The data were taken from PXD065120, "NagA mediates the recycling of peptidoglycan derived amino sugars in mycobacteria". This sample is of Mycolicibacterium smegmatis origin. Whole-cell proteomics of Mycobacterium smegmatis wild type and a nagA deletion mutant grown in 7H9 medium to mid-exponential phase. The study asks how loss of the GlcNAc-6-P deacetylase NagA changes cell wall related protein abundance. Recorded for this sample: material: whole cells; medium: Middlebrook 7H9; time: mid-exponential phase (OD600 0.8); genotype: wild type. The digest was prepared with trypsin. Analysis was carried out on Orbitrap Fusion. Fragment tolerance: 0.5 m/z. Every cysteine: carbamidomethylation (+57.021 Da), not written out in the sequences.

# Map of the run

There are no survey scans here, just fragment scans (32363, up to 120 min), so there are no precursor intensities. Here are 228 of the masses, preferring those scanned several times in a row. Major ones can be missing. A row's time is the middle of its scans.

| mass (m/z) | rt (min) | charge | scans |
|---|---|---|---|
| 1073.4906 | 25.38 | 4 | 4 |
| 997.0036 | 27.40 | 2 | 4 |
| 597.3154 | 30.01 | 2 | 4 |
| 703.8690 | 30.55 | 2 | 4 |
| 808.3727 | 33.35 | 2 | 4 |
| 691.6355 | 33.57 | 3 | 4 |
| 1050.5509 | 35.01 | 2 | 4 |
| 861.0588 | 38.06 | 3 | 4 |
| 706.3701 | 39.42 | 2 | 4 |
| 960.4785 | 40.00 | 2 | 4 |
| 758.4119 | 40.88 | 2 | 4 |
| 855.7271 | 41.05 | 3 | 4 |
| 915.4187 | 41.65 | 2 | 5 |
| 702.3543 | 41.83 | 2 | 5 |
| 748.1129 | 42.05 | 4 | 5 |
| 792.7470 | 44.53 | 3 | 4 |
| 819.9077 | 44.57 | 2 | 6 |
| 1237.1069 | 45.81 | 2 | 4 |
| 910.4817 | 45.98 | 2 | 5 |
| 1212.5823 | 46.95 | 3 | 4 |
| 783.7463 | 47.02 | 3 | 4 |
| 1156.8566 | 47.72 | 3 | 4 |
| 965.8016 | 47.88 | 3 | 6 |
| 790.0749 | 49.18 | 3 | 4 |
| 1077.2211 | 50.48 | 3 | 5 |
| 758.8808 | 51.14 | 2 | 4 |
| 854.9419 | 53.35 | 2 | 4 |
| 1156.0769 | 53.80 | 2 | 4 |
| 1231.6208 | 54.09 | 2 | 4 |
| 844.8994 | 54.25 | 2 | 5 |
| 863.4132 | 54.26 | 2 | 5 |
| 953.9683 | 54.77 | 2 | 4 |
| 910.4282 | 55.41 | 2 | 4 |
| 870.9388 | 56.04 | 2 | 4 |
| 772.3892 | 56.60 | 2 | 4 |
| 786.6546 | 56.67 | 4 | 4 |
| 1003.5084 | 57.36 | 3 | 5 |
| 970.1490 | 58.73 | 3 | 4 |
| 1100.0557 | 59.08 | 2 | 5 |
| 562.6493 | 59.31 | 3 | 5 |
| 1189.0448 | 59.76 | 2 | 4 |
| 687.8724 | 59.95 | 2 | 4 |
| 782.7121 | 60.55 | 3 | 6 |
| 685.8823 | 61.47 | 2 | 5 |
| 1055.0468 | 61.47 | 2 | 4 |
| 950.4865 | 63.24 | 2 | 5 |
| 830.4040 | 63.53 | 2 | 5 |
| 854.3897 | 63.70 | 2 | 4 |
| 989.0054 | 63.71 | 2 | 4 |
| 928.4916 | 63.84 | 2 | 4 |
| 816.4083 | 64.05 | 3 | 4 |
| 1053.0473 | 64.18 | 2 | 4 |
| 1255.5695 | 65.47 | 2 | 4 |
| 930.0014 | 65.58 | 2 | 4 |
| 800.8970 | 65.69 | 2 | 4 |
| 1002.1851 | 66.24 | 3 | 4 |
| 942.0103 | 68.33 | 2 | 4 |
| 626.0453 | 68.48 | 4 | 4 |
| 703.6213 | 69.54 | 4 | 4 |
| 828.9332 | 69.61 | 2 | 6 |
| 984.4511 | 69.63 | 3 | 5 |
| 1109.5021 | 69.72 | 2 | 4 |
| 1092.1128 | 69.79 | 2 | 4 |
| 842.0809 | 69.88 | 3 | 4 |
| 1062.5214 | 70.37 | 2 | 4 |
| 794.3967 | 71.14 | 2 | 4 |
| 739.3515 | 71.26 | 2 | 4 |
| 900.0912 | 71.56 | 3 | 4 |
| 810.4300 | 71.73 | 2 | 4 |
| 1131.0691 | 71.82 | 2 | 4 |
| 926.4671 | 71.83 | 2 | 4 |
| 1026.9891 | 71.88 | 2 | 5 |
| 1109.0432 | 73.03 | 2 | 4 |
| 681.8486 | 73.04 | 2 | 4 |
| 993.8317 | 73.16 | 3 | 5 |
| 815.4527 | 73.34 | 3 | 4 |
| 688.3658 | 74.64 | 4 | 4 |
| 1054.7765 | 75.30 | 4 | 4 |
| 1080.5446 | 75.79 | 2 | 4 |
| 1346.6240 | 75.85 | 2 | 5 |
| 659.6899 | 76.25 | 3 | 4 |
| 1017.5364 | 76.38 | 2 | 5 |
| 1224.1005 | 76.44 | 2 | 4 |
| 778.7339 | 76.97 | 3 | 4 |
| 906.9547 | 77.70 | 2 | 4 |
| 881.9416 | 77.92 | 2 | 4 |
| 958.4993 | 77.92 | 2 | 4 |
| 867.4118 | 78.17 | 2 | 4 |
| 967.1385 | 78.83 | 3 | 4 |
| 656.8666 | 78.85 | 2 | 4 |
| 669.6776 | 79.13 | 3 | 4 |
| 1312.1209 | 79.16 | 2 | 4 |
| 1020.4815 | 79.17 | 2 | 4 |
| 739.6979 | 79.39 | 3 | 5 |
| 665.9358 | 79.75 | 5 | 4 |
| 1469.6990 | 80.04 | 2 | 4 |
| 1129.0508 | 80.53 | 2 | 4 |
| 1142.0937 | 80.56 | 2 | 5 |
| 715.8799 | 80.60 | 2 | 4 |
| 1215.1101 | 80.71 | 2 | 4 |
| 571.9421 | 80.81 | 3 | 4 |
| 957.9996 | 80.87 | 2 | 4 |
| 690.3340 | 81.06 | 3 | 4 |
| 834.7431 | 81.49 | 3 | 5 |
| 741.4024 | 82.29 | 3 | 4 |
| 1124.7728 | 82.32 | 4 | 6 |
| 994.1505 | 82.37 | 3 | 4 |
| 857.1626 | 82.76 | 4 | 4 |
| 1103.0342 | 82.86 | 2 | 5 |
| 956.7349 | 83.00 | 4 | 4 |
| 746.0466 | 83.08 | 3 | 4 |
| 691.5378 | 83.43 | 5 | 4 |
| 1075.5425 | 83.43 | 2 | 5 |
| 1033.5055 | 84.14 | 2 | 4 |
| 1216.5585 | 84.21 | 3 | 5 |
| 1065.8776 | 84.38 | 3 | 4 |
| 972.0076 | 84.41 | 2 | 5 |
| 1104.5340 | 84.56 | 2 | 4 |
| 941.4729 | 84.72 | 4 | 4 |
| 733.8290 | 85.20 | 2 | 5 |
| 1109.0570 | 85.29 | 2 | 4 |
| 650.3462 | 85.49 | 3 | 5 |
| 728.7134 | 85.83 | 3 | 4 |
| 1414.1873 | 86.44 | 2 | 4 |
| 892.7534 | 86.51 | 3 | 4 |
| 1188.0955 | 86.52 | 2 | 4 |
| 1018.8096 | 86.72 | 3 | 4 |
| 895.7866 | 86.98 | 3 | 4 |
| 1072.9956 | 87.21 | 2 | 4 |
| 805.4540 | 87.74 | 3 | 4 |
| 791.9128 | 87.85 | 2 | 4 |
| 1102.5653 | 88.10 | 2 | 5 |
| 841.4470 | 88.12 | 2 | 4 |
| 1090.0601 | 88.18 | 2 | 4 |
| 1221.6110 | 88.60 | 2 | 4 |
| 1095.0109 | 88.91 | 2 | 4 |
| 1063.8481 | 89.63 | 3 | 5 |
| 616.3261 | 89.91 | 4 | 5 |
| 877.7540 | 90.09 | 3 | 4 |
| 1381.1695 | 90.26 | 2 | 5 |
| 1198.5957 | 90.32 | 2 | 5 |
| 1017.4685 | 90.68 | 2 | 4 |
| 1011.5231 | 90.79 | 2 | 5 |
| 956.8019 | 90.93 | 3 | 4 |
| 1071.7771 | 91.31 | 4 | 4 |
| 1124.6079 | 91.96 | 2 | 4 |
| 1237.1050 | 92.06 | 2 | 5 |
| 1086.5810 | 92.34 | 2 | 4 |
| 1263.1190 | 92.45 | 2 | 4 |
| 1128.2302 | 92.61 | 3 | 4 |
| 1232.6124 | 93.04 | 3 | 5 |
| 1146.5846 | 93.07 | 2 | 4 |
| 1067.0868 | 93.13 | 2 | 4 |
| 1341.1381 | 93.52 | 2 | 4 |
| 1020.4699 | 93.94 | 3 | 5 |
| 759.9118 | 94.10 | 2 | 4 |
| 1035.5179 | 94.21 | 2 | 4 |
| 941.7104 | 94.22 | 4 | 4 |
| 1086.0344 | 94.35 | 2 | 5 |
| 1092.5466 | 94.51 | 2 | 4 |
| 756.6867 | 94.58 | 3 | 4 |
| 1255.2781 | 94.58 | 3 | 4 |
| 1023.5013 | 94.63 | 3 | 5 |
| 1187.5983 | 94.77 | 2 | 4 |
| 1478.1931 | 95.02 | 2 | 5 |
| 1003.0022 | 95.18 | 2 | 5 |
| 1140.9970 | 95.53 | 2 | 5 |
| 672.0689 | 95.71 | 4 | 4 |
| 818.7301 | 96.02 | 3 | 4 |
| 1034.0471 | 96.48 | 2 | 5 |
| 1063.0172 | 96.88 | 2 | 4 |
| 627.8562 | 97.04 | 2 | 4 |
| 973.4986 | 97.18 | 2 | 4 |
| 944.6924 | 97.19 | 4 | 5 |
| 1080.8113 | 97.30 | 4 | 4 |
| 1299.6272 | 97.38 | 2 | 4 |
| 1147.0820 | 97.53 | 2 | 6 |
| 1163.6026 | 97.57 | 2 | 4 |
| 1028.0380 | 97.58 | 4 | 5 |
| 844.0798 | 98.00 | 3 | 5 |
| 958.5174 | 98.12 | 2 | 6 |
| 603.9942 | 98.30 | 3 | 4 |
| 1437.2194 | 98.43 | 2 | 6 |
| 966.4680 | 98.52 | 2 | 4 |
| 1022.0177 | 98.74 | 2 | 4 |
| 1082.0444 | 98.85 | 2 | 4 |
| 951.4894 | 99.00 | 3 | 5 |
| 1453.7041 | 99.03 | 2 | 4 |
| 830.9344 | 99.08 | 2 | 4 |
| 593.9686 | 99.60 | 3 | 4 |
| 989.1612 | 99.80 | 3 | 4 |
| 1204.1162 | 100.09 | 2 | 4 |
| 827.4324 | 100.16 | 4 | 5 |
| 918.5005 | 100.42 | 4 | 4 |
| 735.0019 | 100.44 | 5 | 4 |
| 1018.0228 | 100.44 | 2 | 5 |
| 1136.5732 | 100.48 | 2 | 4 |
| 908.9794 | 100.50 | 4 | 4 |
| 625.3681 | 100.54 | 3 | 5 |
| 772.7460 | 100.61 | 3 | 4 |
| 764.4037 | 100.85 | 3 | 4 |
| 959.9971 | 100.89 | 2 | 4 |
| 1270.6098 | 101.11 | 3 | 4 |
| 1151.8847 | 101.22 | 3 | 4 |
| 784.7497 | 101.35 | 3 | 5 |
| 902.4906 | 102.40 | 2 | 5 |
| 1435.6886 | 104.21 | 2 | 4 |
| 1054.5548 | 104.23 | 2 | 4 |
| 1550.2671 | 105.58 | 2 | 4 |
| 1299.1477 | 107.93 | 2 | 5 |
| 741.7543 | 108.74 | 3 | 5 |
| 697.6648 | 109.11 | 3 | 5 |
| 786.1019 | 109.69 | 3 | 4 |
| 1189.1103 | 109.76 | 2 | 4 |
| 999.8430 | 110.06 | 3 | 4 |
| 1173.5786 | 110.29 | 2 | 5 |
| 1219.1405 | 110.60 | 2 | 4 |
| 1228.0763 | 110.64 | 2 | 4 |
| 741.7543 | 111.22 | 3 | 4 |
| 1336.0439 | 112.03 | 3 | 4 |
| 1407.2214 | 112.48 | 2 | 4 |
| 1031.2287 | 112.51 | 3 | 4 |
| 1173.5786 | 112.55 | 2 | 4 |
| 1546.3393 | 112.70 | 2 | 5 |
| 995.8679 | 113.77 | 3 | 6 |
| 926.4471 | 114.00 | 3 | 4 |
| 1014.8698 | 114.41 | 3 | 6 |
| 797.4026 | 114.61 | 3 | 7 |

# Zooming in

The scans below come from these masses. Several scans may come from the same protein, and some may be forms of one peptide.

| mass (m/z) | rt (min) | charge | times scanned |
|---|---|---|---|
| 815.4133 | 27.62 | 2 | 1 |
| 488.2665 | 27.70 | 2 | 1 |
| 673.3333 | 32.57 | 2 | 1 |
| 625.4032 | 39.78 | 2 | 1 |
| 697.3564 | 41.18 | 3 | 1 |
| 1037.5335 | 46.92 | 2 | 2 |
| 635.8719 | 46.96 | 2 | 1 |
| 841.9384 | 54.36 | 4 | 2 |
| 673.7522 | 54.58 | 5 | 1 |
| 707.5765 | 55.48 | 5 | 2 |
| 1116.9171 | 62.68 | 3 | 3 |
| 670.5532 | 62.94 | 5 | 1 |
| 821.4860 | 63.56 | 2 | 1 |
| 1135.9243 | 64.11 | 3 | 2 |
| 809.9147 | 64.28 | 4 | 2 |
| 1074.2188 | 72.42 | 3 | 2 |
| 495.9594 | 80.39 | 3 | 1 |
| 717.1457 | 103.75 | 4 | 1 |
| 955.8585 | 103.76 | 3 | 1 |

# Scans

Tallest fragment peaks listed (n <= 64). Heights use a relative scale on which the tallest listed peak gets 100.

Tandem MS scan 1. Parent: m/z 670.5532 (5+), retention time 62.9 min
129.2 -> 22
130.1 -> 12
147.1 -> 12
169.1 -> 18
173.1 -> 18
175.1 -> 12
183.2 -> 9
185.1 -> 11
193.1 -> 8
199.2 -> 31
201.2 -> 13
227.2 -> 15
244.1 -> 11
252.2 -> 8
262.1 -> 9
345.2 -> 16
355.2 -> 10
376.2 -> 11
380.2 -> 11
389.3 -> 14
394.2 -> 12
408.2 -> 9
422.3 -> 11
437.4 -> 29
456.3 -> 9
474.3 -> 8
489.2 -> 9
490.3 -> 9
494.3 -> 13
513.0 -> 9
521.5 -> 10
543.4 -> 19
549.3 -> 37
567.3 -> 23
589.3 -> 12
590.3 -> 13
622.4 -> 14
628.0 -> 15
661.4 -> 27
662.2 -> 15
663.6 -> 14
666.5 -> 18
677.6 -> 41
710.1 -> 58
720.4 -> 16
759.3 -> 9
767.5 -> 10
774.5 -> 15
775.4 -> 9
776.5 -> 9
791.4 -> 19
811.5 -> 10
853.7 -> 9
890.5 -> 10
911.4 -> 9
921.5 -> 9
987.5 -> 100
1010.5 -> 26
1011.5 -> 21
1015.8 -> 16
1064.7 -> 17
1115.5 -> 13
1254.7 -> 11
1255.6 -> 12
Candidate peptides:
* KQGPGVVTAGDIVPPAGVTVHNPDMHIATLNDK (very high, 99%)
Ions assigned:
y(1)-H2O or b(2)++	129.2
y(1)	147.1
y(2)-H2O	244.1
y(2)	262.1
y(3)	376.2
b(4)-NH3	394.2
y(8)++	456.3
y(4)	489.2
b(6)-H2O	549.3
b(6)	567.3
y(5)	590.3
y(11)++	628.0
y(6)	661.4
y(6) 13C	662.2
b(7)	666.5
y(19)+++	677.6
y(20)+++	710.1
b(8)	767.5
y(7)	774.5
y(7) 13C	775.4
y(8)	911.4
b(11)	1010.5
y(19)++	1015.8
y(11)	1254.7

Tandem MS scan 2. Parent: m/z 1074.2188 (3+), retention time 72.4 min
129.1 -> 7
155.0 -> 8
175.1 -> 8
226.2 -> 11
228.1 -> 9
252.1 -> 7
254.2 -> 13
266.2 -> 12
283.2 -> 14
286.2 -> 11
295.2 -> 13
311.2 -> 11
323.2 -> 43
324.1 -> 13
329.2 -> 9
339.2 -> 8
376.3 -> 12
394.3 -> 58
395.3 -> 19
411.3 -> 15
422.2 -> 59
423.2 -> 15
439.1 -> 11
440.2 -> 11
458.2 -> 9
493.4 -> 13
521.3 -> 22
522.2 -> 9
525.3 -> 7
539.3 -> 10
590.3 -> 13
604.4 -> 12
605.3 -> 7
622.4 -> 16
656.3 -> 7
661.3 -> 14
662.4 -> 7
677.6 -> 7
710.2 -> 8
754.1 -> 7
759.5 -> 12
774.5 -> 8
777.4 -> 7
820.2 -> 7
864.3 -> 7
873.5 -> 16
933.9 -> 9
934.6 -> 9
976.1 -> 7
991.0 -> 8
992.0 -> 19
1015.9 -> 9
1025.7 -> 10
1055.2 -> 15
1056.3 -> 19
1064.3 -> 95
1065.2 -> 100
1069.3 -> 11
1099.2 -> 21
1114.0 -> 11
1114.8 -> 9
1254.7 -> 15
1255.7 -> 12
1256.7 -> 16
Relative to scan 1, this peptide measures about 128.10 Da lighter. The peaks in common include scan 1's y(3), y(5), y(6), y(7), y(11), y(19)++ and y(19)+++. Moved by the same mass: that scan's b(6) to 439.1 (b(5) here).
Candidate peptides:
* QGPGVVTAGDIVPPAGVTVHNPDMHIATLNDK (high, 90%)
Ions assigned:
y(1)-H2O	129.1
b(3)-NH3	266.2
b(3)	283.2
b(4)-NH3	323.2
y(3)	376.3
a(5)	411.3
b(5)-NH3	422.2
b(5)-NH3 13C	423.2
b(5)	439.1
b(6)-NH3	521.3
b(6)-NH3 13C	522.2
y(5)	590.3
b(7)-NH3	622.4
y(6)	661.3
y(6) 13C	662.4
y(19)+++	677.6
y(7)	774.5
b(10)-H2O	864.3
y(19)++	1015.9
y(20)-H2O++	1055.2
y(20)++	1064.3
y(21)++	1114.0
y(11)	1254.7
y(11) 13C	1255.7

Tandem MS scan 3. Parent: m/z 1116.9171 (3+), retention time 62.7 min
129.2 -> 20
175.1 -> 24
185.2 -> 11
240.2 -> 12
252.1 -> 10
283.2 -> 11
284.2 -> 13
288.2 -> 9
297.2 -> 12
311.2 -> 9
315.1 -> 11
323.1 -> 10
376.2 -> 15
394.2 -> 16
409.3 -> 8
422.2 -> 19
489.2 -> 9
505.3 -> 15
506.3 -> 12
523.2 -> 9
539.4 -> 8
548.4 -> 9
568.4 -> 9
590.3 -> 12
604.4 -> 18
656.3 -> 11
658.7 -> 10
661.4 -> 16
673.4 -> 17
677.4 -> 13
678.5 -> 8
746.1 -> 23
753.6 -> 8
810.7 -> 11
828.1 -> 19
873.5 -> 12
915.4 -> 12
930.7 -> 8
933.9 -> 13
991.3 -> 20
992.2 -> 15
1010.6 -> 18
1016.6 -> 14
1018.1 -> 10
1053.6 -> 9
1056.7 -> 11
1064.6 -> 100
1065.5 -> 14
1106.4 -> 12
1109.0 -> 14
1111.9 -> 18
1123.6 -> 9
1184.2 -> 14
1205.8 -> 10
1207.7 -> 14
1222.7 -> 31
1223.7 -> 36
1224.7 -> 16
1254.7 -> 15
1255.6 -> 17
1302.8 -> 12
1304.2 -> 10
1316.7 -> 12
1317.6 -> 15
Same neutral mass as scan 1, in a different charge state and at about the same time. Shared peaks include that scan's b(11), y(3), y(4), y(5), y(6) and y(11).
Candidate peptides:
* KQGPGVVTAGDIVPPAGVTVHNPDMHIATLNDK (high, 90%)
Ions assigned:
b(2)++ or y(1)-H2O	129.2
b(2)-NH3	240.2
b(6)++	284.2
b(3)-NH3	297.2
y(3)	376.2
b(4)-NH3	394.2
y(4)	489.2
a(6)	539.4
y(5)	590.3
y(6)	661.4
b(21)++	991.3
b(11)	1010.6
b(12)	1123.6
b(13)	1222.7
y(11)	1254.7

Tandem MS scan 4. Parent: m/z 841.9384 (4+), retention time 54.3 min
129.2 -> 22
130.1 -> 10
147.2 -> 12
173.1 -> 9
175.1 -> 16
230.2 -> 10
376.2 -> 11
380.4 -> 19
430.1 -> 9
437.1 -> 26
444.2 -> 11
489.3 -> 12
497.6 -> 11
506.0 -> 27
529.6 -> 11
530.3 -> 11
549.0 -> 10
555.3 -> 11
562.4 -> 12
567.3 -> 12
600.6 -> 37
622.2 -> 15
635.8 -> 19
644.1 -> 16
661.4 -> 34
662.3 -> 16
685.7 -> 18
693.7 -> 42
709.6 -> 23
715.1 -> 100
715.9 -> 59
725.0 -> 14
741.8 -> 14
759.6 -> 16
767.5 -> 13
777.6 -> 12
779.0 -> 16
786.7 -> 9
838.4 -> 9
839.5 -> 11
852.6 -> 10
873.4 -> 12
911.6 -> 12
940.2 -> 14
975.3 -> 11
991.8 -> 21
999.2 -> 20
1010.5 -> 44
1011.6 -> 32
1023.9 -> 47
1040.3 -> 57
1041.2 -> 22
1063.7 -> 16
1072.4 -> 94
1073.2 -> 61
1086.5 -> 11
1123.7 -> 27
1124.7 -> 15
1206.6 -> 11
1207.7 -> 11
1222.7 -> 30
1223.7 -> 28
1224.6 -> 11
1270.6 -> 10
Relative to scan 1, this peptide measures about 15.99 Da heavier. Recurring here: scan 1's b(6), b(8), b(11), y(1), y(3), y(4), y(6) and y(8). Moved by the same mass, divided by the ion's charge: scan 1's y(11) to 1270.6, y(19)++ to 1023.9, y(20)+++ to 715.1.
Candidate peptides:
* KQGPGVVTAGDIVPPAGVTVHNPDM(+15.99)HIATLNDK (very high, 99%)
Ions assigned:
y(1)-H2O or b(2)++	129.2
y(1)	147.2
y(3)	376.2
y(4)	489.3
b(11)++	506.0
b(12)++	562.4
b(6)	567.3
y(6)	661.4
y(6) 13C	662.3
y(20)+++	715.1
b(8)	767.5
b(9)	838.4
b(19)++	873.4
y(8)	911.6
y(18)++	975.3
b(11)	1010.5
b(11) 13C	1011.6
y(19)++	1023.9
y(20)++	1072.4
b(12)	1123.7
b(12) 13C	1124.7
b(13)	1222.7
b(13) 13C	1223.7
y(11)	1270.6

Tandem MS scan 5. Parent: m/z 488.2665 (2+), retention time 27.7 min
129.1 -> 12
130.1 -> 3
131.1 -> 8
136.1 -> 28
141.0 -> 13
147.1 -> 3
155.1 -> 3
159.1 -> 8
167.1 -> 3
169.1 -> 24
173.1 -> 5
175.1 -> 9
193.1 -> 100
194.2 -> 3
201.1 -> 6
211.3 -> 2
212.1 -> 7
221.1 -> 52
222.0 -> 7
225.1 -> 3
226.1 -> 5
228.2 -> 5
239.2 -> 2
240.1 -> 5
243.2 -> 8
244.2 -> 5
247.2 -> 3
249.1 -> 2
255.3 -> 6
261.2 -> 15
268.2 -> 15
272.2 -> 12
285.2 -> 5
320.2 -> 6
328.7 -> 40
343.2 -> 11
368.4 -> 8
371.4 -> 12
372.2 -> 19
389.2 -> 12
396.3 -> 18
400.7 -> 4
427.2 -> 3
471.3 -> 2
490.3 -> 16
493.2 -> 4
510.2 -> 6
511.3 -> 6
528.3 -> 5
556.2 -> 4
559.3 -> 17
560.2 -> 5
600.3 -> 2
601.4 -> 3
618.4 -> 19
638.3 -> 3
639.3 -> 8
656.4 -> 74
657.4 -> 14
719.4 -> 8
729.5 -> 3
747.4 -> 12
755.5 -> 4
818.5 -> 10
Candidate peptides:
* GYVPAVQNK (very high, 99%)
Ions assigned:
y(1)-H2O	129.1
Y immonium	136.1
y(1)	147.1
a(2)	193.1
b(2)	221.1
y(2)-H2O	243.2
y(2)	261.2
b(3)	320.2
y(6)++	328.7
y(3)-NH3	372.2
y(3)	389.2
y(5)	559.3
y(5) 13C	560.2
y(6)-NH3	639.3
y(6)	656.4
y(6) 13C	657.4
y(7)	755.5

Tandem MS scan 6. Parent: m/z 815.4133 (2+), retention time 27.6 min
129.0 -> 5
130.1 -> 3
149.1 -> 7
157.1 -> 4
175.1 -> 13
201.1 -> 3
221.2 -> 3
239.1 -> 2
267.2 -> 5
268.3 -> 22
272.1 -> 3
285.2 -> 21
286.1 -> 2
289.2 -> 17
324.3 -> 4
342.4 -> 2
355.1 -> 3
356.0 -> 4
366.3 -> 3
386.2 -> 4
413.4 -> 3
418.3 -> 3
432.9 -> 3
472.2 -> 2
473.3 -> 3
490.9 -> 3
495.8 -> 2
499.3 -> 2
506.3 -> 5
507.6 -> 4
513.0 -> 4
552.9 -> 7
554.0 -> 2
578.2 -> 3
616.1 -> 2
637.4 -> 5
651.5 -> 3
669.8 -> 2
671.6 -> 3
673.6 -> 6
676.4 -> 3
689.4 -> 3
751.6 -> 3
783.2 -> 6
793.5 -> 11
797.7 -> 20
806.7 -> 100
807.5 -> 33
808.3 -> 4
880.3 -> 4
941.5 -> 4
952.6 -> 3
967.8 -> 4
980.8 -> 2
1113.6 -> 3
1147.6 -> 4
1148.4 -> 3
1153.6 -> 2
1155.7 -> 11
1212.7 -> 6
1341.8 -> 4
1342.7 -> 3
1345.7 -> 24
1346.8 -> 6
Candidate peptides:
* QRPTLSEETVAENR (very high, 99%)
Ions assigned:
y(1)-H2O	157.1
y(1)	175.1
b(2)-H2O	267.2
b(2)-NH3	268.3
b(2)	285.2
y(2)	289.2
y(3)	418.3
y(4)-NH3	472.2
y(6)	689.4
y(13)++	751.6
parent-H2O++	806.7
b(8)	941.5
a(10)	1113.6
y(10)	1147.6
y(10) 13C	1148.4
b(11)	1212.7
b(12)	1341.8
b(12) 13C	1342.7
y(12)	1345.7
y(12) 13C	1346.8

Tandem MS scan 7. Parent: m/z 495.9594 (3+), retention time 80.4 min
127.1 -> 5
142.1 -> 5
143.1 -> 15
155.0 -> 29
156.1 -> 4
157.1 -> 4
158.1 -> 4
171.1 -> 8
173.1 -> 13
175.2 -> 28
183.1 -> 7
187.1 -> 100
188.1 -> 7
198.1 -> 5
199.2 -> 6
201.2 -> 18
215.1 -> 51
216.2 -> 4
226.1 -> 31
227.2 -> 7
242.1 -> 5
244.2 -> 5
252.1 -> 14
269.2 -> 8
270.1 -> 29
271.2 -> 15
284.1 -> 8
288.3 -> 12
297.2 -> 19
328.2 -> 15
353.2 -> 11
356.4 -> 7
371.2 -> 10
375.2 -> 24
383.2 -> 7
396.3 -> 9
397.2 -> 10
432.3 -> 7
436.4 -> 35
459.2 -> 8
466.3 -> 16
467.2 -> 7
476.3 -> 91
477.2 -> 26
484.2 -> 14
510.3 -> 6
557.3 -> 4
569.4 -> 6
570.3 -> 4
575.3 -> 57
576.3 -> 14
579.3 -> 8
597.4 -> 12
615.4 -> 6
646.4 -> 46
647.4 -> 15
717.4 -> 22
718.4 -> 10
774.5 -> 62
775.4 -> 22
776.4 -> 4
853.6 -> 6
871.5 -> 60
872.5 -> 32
Candidate peptides:
* TLLSSIPGAAVTSIR (very high, 99%)
Ions assigned:
y(1)	175.2
a(2)	187.1
b(2)	215.1
y(2)-H2O	270.1
y(2)	288.3
b(3)	328.2
y(3)	375.2
b(4)-H2O	397.2
y(9)++	436.4
y(4)-NH3	459.2
y(4)	476.3
y(4) 13C	477.2
y(5)-H2O	557.3
y(5)	575.3
y(5) 13C	576.3
b(6)-H2O	597.4
b(6)	615.4
y(6)	646.4
y(6) 13C	647.4
y(7)	717.4
y(7) 13C	718.4
y(8)	774.5
y(8) 13C	775.4
y(9)	871.5
y(9) 13C	872.5

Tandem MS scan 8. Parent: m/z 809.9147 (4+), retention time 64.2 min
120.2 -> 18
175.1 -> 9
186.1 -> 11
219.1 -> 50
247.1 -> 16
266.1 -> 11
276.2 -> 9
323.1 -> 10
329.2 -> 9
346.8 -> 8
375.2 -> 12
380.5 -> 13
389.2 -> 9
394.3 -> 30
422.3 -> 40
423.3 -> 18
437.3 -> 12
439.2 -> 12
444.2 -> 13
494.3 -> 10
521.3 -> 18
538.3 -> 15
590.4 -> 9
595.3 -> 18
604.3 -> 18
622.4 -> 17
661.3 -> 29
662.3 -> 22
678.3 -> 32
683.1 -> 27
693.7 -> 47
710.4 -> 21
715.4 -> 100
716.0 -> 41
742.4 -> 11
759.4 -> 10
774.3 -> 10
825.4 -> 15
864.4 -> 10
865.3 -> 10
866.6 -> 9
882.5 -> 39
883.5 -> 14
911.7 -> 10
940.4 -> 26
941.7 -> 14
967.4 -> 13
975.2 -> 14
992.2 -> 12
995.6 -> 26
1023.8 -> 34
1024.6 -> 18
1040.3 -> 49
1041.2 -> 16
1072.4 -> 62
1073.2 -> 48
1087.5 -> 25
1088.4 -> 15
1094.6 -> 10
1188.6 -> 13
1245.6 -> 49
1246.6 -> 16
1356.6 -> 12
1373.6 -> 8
Against scan 2, the neutral mass is about 16.00 Da heavier. Recurring here: scan 2's b(5), y(5), y(6) and y(7). Moved by the same mass, divided by the ion's charge: scan 2's y(19)++ to 1023.8, y(20)++ to 1072.4.
Candidate peptides:
* QGPGVVTAGDIVPPAGVTVHNPDM(+15.99)HIATLNDK (high, 90%)
Ions assigned:
b(2)	186.1
b(3)-NH3	266.1
b(4)-NH3	323.1
b(5)-NH3	422.3
b(5)	439.2
b(6)-NH3	521.3
b(6)	538.3
y(5)	590.4
b(7)-NH3	622.4
y(6)	661.3
b(8)	710.4
y(20)+++	715.4
y(7)	774.3
b(10)-H2O	864.4
b(10)-NH3	865.3
b(10)	882.5
b(10) 13C	883.5
y(18)++ or b(21)-H2O++	975.2
b(11)	995.6
y(19)++	1023.8
y(20)++	1072.4
b(12)	1094.6

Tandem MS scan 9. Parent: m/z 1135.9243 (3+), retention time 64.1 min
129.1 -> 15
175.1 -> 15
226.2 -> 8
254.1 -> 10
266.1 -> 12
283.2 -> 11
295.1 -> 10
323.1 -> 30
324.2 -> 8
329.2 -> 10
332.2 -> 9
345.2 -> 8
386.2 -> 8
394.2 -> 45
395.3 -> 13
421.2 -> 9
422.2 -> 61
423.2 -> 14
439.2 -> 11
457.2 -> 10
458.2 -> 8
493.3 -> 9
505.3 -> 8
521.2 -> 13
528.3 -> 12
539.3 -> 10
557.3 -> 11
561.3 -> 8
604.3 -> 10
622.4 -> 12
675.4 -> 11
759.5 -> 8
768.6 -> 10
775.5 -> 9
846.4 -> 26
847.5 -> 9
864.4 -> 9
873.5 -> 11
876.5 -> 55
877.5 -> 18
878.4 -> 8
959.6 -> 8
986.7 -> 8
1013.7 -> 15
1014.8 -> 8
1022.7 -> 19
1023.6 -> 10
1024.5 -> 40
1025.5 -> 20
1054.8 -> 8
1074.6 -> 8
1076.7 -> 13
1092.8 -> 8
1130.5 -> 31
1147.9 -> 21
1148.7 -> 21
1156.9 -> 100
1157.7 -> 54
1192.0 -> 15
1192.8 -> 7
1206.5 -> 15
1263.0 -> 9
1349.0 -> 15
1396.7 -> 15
Against scan 2, this peptide measures about 185.12 Da heavier. Recurring here: that scan's b(3) and b(5). Moved by the same mass, divided by the ion's charge: that scan's y(3) to 561.3 (y(5) here), y(5) to 775.5 (y(7) here), y(6) to 846.4 (y(8) here), y(7) to 959.6 (y(9) here), y(20)++ to 1156.9 (y(22)++ here).
Candidate peptides:
* QGPGVVTAGDIVPPAGVTVHNPDMHIATLNDKGK (high, 90%)
Ions assigned:
y(1)-H2O	129.1
b(3)-NH3	266.1
b(3)	283.2
b(4)-NH3	323.1
y(3)	332.2
b(5)-H2O	421.2
b(5)-NH3	422.2
b(5)-NH3 13C	423.2
b(5)	439.2
b(6)-NH3	521.2
y(5)	561.3
b(7)-NH3	622.4
y(7)	775.5
y(8)	846.4
y(8) 13C	847.5
b(10)-H2O	864.4
y(9)	959.6
y(18)-H2O++	986.7
y(19)++	1024.5
y(32)+++	1074.6
b(12)-H2O	1076.7
y(22)++	1156.9
y(23)++	1206.5
y(24)++	1263.0
y(26)++	1349.0

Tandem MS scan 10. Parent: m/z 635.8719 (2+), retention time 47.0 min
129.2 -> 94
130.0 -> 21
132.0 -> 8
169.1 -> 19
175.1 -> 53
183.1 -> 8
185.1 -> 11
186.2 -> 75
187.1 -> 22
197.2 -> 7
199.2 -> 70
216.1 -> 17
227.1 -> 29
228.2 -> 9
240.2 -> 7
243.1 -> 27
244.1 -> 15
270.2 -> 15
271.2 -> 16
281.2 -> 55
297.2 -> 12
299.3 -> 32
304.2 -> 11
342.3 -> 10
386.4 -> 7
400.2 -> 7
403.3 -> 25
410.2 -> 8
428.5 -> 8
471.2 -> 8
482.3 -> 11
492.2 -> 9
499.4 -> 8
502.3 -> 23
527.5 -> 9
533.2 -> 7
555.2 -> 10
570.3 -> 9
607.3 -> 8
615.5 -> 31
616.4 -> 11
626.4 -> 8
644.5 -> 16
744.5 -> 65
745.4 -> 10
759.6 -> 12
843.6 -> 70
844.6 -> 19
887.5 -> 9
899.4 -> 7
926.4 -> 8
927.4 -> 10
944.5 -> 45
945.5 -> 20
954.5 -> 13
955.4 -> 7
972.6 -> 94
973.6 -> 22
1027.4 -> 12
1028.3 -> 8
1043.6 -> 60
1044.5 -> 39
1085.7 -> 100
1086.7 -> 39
Candidate peptides:
* GKLEVELVVER (very high, 99%)
Ions assigned:
b(2)-NH3	169.1
y(1)	175.1
b(2)	186.2
a(3)	271.2
b(3)-H2O	281.2
b(3)	299.3
y(2)	304.2
y(3)-NH3	386.4
a(4)	400.2
y(3)	403.3
b(4)-H2O	410.2
a(5)	499.4
y(4)	502.3
b(5)	527.5
y(10)++	607.3
y(5)	615.5
y(5) 13C	616.4
y(6)	744.5
y(6) 13C	745.4
y(7)	843.6
y(7) 13C	844.6
y(8)-H2O	954.5
y(8)-H2O 13C	955.4
y(8)	972.6
y(8) 13C	973.6
y(9)	1085.7
y(9) 13C	1086.7

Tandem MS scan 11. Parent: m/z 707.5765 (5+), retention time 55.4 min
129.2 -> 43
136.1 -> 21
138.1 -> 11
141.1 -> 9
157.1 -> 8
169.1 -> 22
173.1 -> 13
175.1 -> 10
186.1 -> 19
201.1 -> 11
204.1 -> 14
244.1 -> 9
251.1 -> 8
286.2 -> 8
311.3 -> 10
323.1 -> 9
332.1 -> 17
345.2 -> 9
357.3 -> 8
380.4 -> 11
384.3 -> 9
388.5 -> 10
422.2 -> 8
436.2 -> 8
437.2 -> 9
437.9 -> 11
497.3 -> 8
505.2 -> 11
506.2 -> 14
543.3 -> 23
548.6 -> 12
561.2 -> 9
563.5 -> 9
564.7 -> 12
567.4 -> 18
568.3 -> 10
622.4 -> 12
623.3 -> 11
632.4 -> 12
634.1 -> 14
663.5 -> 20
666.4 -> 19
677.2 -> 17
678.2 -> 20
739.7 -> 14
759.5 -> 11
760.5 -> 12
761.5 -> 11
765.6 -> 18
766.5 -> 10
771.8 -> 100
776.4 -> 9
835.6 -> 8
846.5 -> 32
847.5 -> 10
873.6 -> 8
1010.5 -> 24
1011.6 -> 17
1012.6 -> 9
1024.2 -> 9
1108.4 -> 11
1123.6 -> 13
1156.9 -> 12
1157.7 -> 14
Relative to scan 9, the neutral mass is about 128.10 Da heavier. Recurring here: scan 9's y(3), y(5), y(8), y(19)++ and y(22)++. Moved by the same mass: scan 9's b(5) to 567.4 (b(6) here).
Candidate peptides:
* KQGPGVVTAGDIVPPAGVTVHNPDMHIATLNDKGK (very high, 99%)
Ions assigned:
b(2)++ or y(1)-H2O	129.2
y(2)-H2O	186.1
y(2)	204.1
a(3)	286.2
y(3)	332.1
b(8)++	384.3
y(5)	561.2
b(6)	567.4
b(7)	666.4
y(22)+++	771.8
y(8)	846.5
y(8) 13C	847.5
b(11)	1010.5
b(11) 13C	1011.6
y(19)++	1024.2
y(21)++	1108.4
b(12)	1123.6
y(22)++	1156.9

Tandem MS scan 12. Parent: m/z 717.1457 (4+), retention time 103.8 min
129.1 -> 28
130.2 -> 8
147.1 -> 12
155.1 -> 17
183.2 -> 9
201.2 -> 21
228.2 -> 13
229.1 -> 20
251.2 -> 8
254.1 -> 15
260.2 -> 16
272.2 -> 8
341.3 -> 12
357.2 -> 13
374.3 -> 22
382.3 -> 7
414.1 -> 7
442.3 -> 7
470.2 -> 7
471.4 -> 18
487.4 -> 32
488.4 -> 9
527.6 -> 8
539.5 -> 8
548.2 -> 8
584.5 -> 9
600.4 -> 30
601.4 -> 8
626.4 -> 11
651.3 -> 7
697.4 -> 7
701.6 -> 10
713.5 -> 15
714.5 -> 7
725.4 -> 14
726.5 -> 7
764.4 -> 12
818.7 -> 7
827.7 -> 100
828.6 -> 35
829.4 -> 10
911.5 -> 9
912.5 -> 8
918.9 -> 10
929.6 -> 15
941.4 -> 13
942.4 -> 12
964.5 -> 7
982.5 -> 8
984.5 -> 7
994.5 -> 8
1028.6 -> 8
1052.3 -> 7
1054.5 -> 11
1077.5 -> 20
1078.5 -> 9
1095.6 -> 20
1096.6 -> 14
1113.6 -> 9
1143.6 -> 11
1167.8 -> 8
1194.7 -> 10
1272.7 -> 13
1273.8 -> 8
Candidate peptides:
* IDGVLHEFTTVPGVKEDVTDIILNLK (very high, 99%)
Ions assigned:
y(1)-H2O	129.1
y(1)	147.1
a(2)	201.2
b(2)	229.1
y(2)	260.2
y(3)	374.3
y(4)	487.4
y(4) 13C	488.4
y(5)	600.4
y(5) 13C	601.4
y(6)	713.5
y(6) 13C	714.5
b(7)	764.4
y(15)-H2O++	818.7
y(15)++	827.7
y(7)	828.6
y(7) 13C	829.4
b(8)	911.5
y(8)	929.6
a(9)	984.5
b(9)-H2O	994.5
y(9)	1028.6
b(20)++	1077.5
b(10)-H2O	1095.6
b(10)-H2O 13C	1096.6
b(10)	1113.6
y(10)	1143.6
b(11)-H2O	1194.7
y(11)	1272.7
y(11) 13C	1273.8

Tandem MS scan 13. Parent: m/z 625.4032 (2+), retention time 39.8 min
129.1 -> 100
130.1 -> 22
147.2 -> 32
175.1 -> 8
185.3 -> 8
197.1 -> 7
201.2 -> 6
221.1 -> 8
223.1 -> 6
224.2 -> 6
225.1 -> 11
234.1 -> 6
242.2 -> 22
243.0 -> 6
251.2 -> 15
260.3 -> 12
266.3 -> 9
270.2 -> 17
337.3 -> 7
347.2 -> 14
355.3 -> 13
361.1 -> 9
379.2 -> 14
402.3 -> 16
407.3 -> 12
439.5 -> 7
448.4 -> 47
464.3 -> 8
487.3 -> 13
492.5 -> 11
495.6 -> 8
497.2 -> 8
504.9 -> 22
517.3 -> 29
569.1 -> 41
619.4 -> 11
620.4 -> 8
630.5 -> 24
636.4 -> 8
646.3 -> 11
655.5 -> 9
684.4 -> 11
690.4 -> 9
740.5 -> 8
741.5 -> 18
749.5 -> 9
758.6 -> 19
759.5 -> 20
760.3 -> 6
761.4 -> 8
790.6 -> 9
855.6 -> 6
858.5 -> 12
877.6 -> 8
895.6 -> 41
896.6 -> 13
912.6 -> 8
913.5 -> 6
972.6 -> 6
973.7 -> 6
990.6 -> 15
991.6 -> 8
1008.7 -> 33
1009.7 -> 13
Candidate peptides:
* IKLHQLGLSLK (very high, 99%)
Ions assigned:
y(1)-H2O	129.1
y(1)	147.2
b(2)-H2O	224.2
b(2)-NH3	225.1
b(2)	242.2
y(2)	260.3
b(3)-H2O	337.3
y(3)	347.2
b(3)	355.3
y(8)-H2O++	439.5
y(8)++	448.4
a(4)	464.3
b(4)	492.5
y(9)++	504.9
y(5)	517.3
y(10)++	569.1
b(5)	620.4
y(6)	630.5
y(7)-H2O	740.5
y(7)-NH3	741.5
y(7)	758.6
b(7)	790.6
y(8)-H2O	877.6
y(8)	895.6
y(8) 13C	896.6
b(9)-H2O	972.6
b(9)	990.6
y(9)	1008.7
y(9) 13C	1009.7

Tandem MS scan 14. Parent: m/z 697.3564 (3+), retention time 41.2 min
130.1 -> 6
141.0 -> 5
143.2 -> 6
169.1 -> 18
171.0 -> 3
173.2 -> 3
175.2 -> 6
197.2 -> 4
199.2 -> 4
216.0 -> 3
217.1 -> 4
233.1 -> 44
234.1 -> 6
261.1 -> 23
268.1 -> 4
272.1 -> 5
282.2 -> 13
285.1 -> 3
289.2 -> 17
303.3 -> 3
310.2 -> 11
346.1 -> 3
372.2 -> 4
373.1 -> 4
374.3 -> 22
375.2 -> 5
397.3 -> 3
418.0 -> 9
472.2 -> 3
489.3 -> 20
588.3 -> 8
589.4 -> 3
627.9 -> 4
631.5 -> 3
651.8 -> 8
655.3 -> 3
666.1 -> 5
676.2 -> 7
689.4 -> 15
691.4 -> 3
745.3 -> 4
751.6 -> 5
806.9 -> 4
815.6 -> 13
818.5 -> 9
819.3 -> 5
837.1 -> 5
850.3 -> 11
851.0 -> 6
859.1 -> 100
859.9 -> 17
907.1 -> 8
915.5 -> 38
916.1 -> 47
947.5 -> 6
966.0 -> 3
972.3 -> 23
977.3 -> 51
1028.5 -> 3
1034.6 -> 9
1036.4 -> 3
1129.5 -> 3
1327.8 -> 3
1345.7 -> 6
Against scan 6, this peptide measures about 460.24 Da heavier. Shared peaks include scan 6's y(1), y(2), y(3), y(6), y(12) and y(13)++. Shifted by that mass: scan 6's b(2) to 745.3 (b(6) here).
Candidate peptides:
* M(+15.99)LISQRPTLSEETVAENR (very high, 99%)
Ions assigned:
y(1)	175.2
a(2)	233.1
b(2)	261.1
y(2)-NH3	272.1
y(2)	289.2
b(3)	374.3
b(3) 13C	375.2
y(3)	418.0
y(4)	489.3
y(5)	588.3
y(6)	689.4
b(6)	745.3
y(13)++	751.6
y(14)++	815.6
y(7)	818.5
b(15)++	837.1
y(15)-H2O++ or y(15)-NH3++	850.3
y(15)++	859.1
y(16)++	915.5
y(8)	947.5
y(17)++	972.3
y(9)	1034.6
y(10)-H2O	1129.5
y(12)	1345.7

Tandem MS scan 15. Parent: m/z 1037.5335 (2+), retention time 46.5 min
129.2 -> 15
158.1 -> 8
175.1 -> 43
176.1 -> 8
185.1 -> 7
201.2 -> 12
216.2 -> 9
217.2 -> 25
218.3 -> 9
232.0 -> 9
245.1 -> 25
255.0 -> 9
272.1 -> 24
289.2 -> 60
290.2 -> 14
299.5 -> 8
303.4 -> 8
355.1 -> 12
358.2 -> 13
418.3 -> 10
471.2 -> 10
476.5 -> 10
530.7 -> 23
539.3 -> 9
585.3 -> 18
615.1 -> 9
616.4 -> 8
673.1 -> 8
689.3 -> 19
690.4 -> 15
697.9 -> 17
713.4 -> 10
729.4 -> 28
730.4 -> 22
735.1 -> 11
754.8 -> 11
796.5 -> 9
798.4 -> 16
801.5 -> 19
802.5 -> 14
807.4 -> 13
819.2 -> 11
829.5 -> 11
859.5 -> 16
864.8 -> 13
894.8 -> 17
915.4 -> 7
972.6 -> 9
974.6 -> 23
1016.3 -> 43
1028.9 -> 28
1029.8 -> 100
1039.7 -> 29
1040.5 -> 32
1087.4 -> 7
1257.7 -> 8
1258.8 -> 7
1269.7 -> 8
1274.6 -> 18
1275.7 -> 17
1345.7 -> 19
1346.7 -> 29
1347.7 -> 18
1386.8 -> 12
Relative to scan 14, this peptide measures about 15.99 Da lighter. Shared peaks include that scan's y(1), y(2), y(3), y(6), y(12) and y(16)++. Shifted by that mass: that scan's b(2) to 245.1, b(3) to 358.2, b(6) to 729.4.
Candidate peptides:
* MLISQRPTLSEETVAENR (high, 90%)
Ions assigned:
y(1)-NH3	158.1
y(1)	175.1
a(2)	217.2
b(2)	245.1
y(2)-NH3	272.1
y(2)	289.2
b(3)	358.2
y(3)	418.3
y(4)-H2O	471.2
y(12)++	673.1
y(6)	689.3
b(6)	729.4
a(7)	798.4
y(7)-NH3	801.5
y(16)++	915.4
b(9)	1040.5
y(12)	1345.7

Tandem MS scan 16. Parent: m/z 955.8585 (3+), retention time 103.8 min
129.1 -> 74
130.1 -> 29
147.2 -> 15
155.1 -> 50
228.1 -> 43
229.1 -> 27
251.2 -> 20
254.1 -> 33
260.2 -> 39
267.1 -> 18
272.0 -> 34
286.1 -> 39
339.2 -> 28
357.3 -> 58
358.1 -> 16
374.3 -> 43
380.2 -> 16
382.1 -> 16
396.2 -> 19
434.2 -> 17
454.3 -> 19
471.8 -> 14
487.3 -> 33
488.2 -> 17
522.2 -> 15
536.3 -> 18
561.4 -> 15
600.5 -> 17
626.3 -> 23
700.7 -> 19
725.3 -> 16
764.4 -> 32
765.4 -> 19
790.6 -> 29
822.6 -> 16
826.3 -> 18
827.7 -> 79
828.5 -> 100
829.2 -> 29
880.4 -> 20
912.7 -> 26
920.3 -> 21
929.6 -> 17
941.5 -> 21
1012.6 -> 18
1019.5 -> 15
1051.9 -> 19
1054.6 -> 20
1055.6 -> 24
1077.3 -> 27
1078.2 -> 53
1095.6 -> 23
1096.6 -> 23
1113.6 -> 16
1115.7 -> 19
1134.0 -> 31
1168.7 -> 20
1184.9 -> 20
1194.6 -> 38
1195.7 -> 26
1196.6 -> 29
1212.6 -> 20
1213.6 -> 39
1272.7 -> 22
The same neutral mass as scan 12, at another charge and at about the same time. Recurring here: that scan's y(2), y(3), y(4), y(5), y(7), y(8), y(11) and y(15)++.
Candidate peptides:
* IDGVLHEFTTVPGVKEDVTDIILNLK (very high, 99%)
Ions assigned:
y(1)-H2O	129.1
y(1)	147.2
y(2)	260.2
b(3)	286.1
y(3)	374.3
y(4)	487.3
y(5)	600.5
b(7)	764.4
b(7) 13C	765.4
y(15)++	827.7
y(7)	828.5
y(8)	929.6
b(9)	1012.6
b(19)++	1019.5
y(19)++	1051.9
b(20)++	1077.3
b(10)-H2O	1095.6
b(10)	1113.6
b(21)++	1134.0
y(21)++	1184.9
b(11)-H2O	1194.6
b(11)-H2O 13C	1195.7
b(11)	1212.6
y(11)	1272.7

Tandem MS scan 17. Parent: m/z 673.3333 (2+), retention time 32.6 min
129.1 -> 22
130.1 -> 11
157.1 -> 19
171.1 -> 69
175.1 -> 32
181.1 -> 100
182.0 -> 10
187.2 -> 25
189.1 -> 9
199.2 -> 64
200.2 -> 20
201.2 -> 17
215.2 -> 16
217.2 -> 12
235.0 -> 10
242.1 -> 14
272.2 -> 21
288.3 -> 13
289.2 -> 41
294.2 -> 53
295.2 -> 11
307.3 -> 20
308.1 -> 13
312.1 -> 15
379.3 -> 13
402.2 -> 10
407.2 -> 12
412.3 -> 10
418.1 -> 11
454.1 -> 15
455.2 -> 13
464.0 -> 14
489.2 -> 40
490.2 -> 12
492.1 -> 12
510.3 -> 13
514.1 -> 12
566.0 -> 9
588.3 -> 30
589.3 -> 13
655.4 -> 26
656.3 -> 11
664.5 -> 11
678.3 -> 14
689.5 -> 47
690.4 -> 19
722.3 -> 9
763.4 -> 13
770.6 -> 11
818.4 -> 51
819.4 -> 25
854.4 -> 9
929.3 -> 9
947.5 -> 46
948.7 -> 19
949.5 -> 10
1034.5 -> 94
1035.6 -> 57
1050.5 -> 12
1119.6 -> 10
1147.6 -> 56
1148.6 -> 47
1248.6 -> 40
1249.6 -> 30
Compared with scan 6, this peptide measures about 284.16 Da lighter. Recurring here: that scan's y(1), y(2), y(6) and y(10).
Candidate peptides:
* PTLSEETVAENR (very high, 99%)
Ions assigned:
y(1)-H2O	157.1
a(2)	171.1
y(1)	175.1
b(2)-H2O	181.1
b(2)	199.2
y(2)-NH3	272.2
y(2)	289.2
b(3)-H2O	294.2
b(3)	312.1
y(4)	489.2
y(4) 13C	490.2
b(5)-H2O	510.3
y(5)	588.3
y(5) 13C	589.3
parent-H2O++	664.5
y(6)	689.5
y(6) 13C	690.4
y(7)	818.4
y(7) 13C	819.4
y(8)	947.5
y(8) 13C	948.7
y(9)	1034.5
y(9) 13C	1035.6
y(10)	1147.6
y(10) 13C	1148.6
y(11)	1248.6
y(11) 13C	1249.6

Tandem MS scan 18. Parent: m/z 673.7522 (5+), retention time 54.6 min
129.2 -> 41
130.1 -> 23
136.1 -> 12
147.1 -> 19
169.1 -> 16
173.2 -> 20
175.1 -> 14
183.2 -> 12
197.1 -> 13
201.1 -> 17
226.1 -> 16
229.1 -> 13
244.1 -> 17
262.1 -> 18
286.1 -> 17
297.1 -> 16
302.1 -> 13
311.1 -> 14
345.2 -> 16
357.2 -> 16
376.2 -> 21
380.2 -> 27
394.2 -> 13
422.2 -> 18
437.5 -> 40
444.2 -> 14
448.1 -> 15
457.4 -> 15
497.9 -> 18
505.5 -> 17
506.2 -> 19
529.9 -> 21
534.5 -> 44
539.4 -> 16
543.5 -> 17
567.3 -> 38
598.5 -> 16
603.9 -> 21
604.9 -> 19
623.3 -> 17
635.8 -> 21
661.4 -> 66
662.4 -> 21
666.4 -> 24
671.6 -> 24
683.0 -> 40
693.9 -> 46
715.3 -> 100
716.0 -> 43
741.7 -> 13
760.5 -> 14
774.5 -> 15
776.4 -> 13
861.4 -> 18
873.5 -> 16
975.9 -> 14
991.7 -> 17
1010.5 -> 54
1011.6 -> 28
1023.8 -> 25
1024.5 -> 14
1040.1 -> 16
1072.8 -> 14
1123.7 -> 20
The same neutral mass as scan 4, in a different charge state and at about the same time. Shared peaks include scan 4's b(6), b(11), b(12), y(1), y(3), y(6), y(19)++ and y(20)+++.
Candidate peptides:
* KQGPGVVTAGDIVPPAGVTVHNPDM(+15.99)HIATLNDK (very high, 99%)
Ions assigned:
y(1)-H2O or b(2)++	129.2
y(1)	147.1
a(2)	229.1
y(2)-H2O	244.1
y(2)	262.1
b(3)-NH3	297.1
y(3)	376.2
b(4)-NH3	394.2
y(9)++	529.9
a(6)	539.4
b(6)	567.3
y(11)++	635.8
y(6)	661.4
y(6) 13C	662.4
b(7)	666.4
y(19)+++	683.0
y(20)+++	715.3
y(7)	774.5
b(11)	1010.5
b(11) 13C	1011.6
y(19)++	1023.8
b(12)	1123.7

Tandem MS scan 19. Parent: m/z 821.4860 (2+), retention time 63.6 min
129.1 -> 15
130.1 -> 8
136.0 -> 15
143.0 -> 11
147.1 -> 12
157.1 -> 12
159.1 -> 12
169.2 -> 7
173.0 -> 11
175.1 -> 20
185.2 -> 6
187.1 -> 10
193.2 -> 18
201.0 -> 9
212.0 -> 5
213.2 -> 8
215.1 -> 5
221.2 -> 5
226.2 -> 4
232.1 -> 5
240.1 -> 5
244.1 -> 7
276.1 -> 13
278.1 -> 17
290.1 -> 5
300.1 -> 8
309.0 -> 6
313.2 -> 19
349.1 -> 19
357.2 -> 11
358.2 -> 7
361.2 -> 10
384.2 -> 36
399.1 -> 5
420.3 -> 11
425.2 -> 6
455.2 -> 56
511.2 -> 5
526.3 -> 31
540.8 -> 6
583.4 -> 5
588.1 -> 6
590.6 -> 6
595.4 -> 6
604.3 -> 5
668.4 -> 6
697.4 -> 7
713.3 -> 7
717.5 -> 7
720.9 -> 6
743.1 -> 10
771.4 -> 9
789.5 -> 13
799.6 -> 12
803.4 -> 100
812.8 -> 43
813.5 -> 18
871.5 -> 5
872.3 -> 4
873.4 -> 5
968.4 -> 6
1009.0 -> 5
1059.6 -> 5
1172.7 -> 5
Compared with scan 7, this peptide measures about 156.10 Da heavier. Shared peaks include that scan's y(1), y(7) and y(9). Shifted by that mass: that scan's b(6) to 771.4 (b(7) here).
Candidate peptides:
* RTLLSSIPGAAVTSIR (high, 90%)
Ions assigned:
a(1)	129.1
y(1)-H2O	157.1
y(1)	175.1
b(2)-H2O	240.1
y(3)-H2O	357.2
y(7)	717.5
b(7)	771.4
parent-H2O++	812.8
y(9)	871.5

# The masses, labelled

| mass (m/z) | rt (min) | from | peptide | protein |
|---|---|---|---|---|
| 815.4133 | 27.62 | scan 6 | QRPTLSEETVAENR | rpoA |
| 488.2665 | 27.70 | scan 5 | GYVPAVQNK | rpoA |
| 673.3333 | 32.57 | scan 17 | PTLSEETVAENR | rpoA |
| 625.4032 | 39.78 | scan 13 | IKLHQLGLSLK | rpoA |
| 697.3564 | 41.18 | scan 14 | M(+15.99)LISQRPTLSEETVAENR | rpoA |
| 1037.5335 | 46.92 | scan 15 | MLISQRPTLSEETVAENR | rpoA |
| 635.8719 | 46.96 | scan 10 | GKLEVELVVER | rpoA |
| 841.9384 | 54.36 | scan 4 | KQGPGVVTAGDIVPPAGVTVHNPDM(+15.99)HIATLNDK | rpoA |
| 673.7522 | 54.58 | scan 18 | KQGPGVVTAGDIVPPAGVTVHNPDM(+15.99)HIATLNDK | rpoA |
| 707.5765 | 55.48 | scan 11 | KQGPGVVTAGDIVPPAGVTVHNPDMHIATLNDKGK | rpoA |
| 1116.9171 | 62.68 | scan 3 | KQGPGVVTAGDIVPPAGVTVHNPDMHIATLNDK | rpoA |
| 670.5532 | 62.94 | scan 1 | KQGPGVVTAGDIVPPAGVTVHNPDMHIATLNDK | rpoA |
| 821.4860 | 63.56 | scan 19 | RTLLSSIPGAAVTSIR | rpoA |
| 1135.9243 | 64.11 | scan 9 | QGPGVVTAGDIVPPAGVTVHNPDMHIATLNDKGK | rpoA |
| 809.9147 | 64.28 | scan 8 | QGPGVVTAGDIVPPAGVTVHNPDM(+15.99)HIATLNDK | rpoA |
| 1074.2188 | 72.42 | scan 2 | QGPGVVTAGDIVPPAGVTVHNPDMHIATLNDK | rpoA |
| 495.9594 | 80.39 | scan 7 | TLLSSIPGAAVTSIR | rpoA |
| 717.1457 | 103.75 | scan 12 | IDGVLHEFTTVPGVKEDVTDIILNLK | rpoA |
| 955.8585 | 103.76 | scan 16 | IDGVLHEFTTVPGVKEDVTDIILNLK | rpoA |

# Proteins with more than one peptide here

- Scans 1, 2, 3, 4, 5, 6, 7, 8, 9, 10, 11, 12, 13, 14, 15, 16, 17, 18 and 19: 13 peptides of DNA-directed RNA polymerase subunit alpha (rpoA, A0QSL8). These scans cover residues 1-18, 40-81, 99-142, 145-153 and 299-309 of its 350 residues.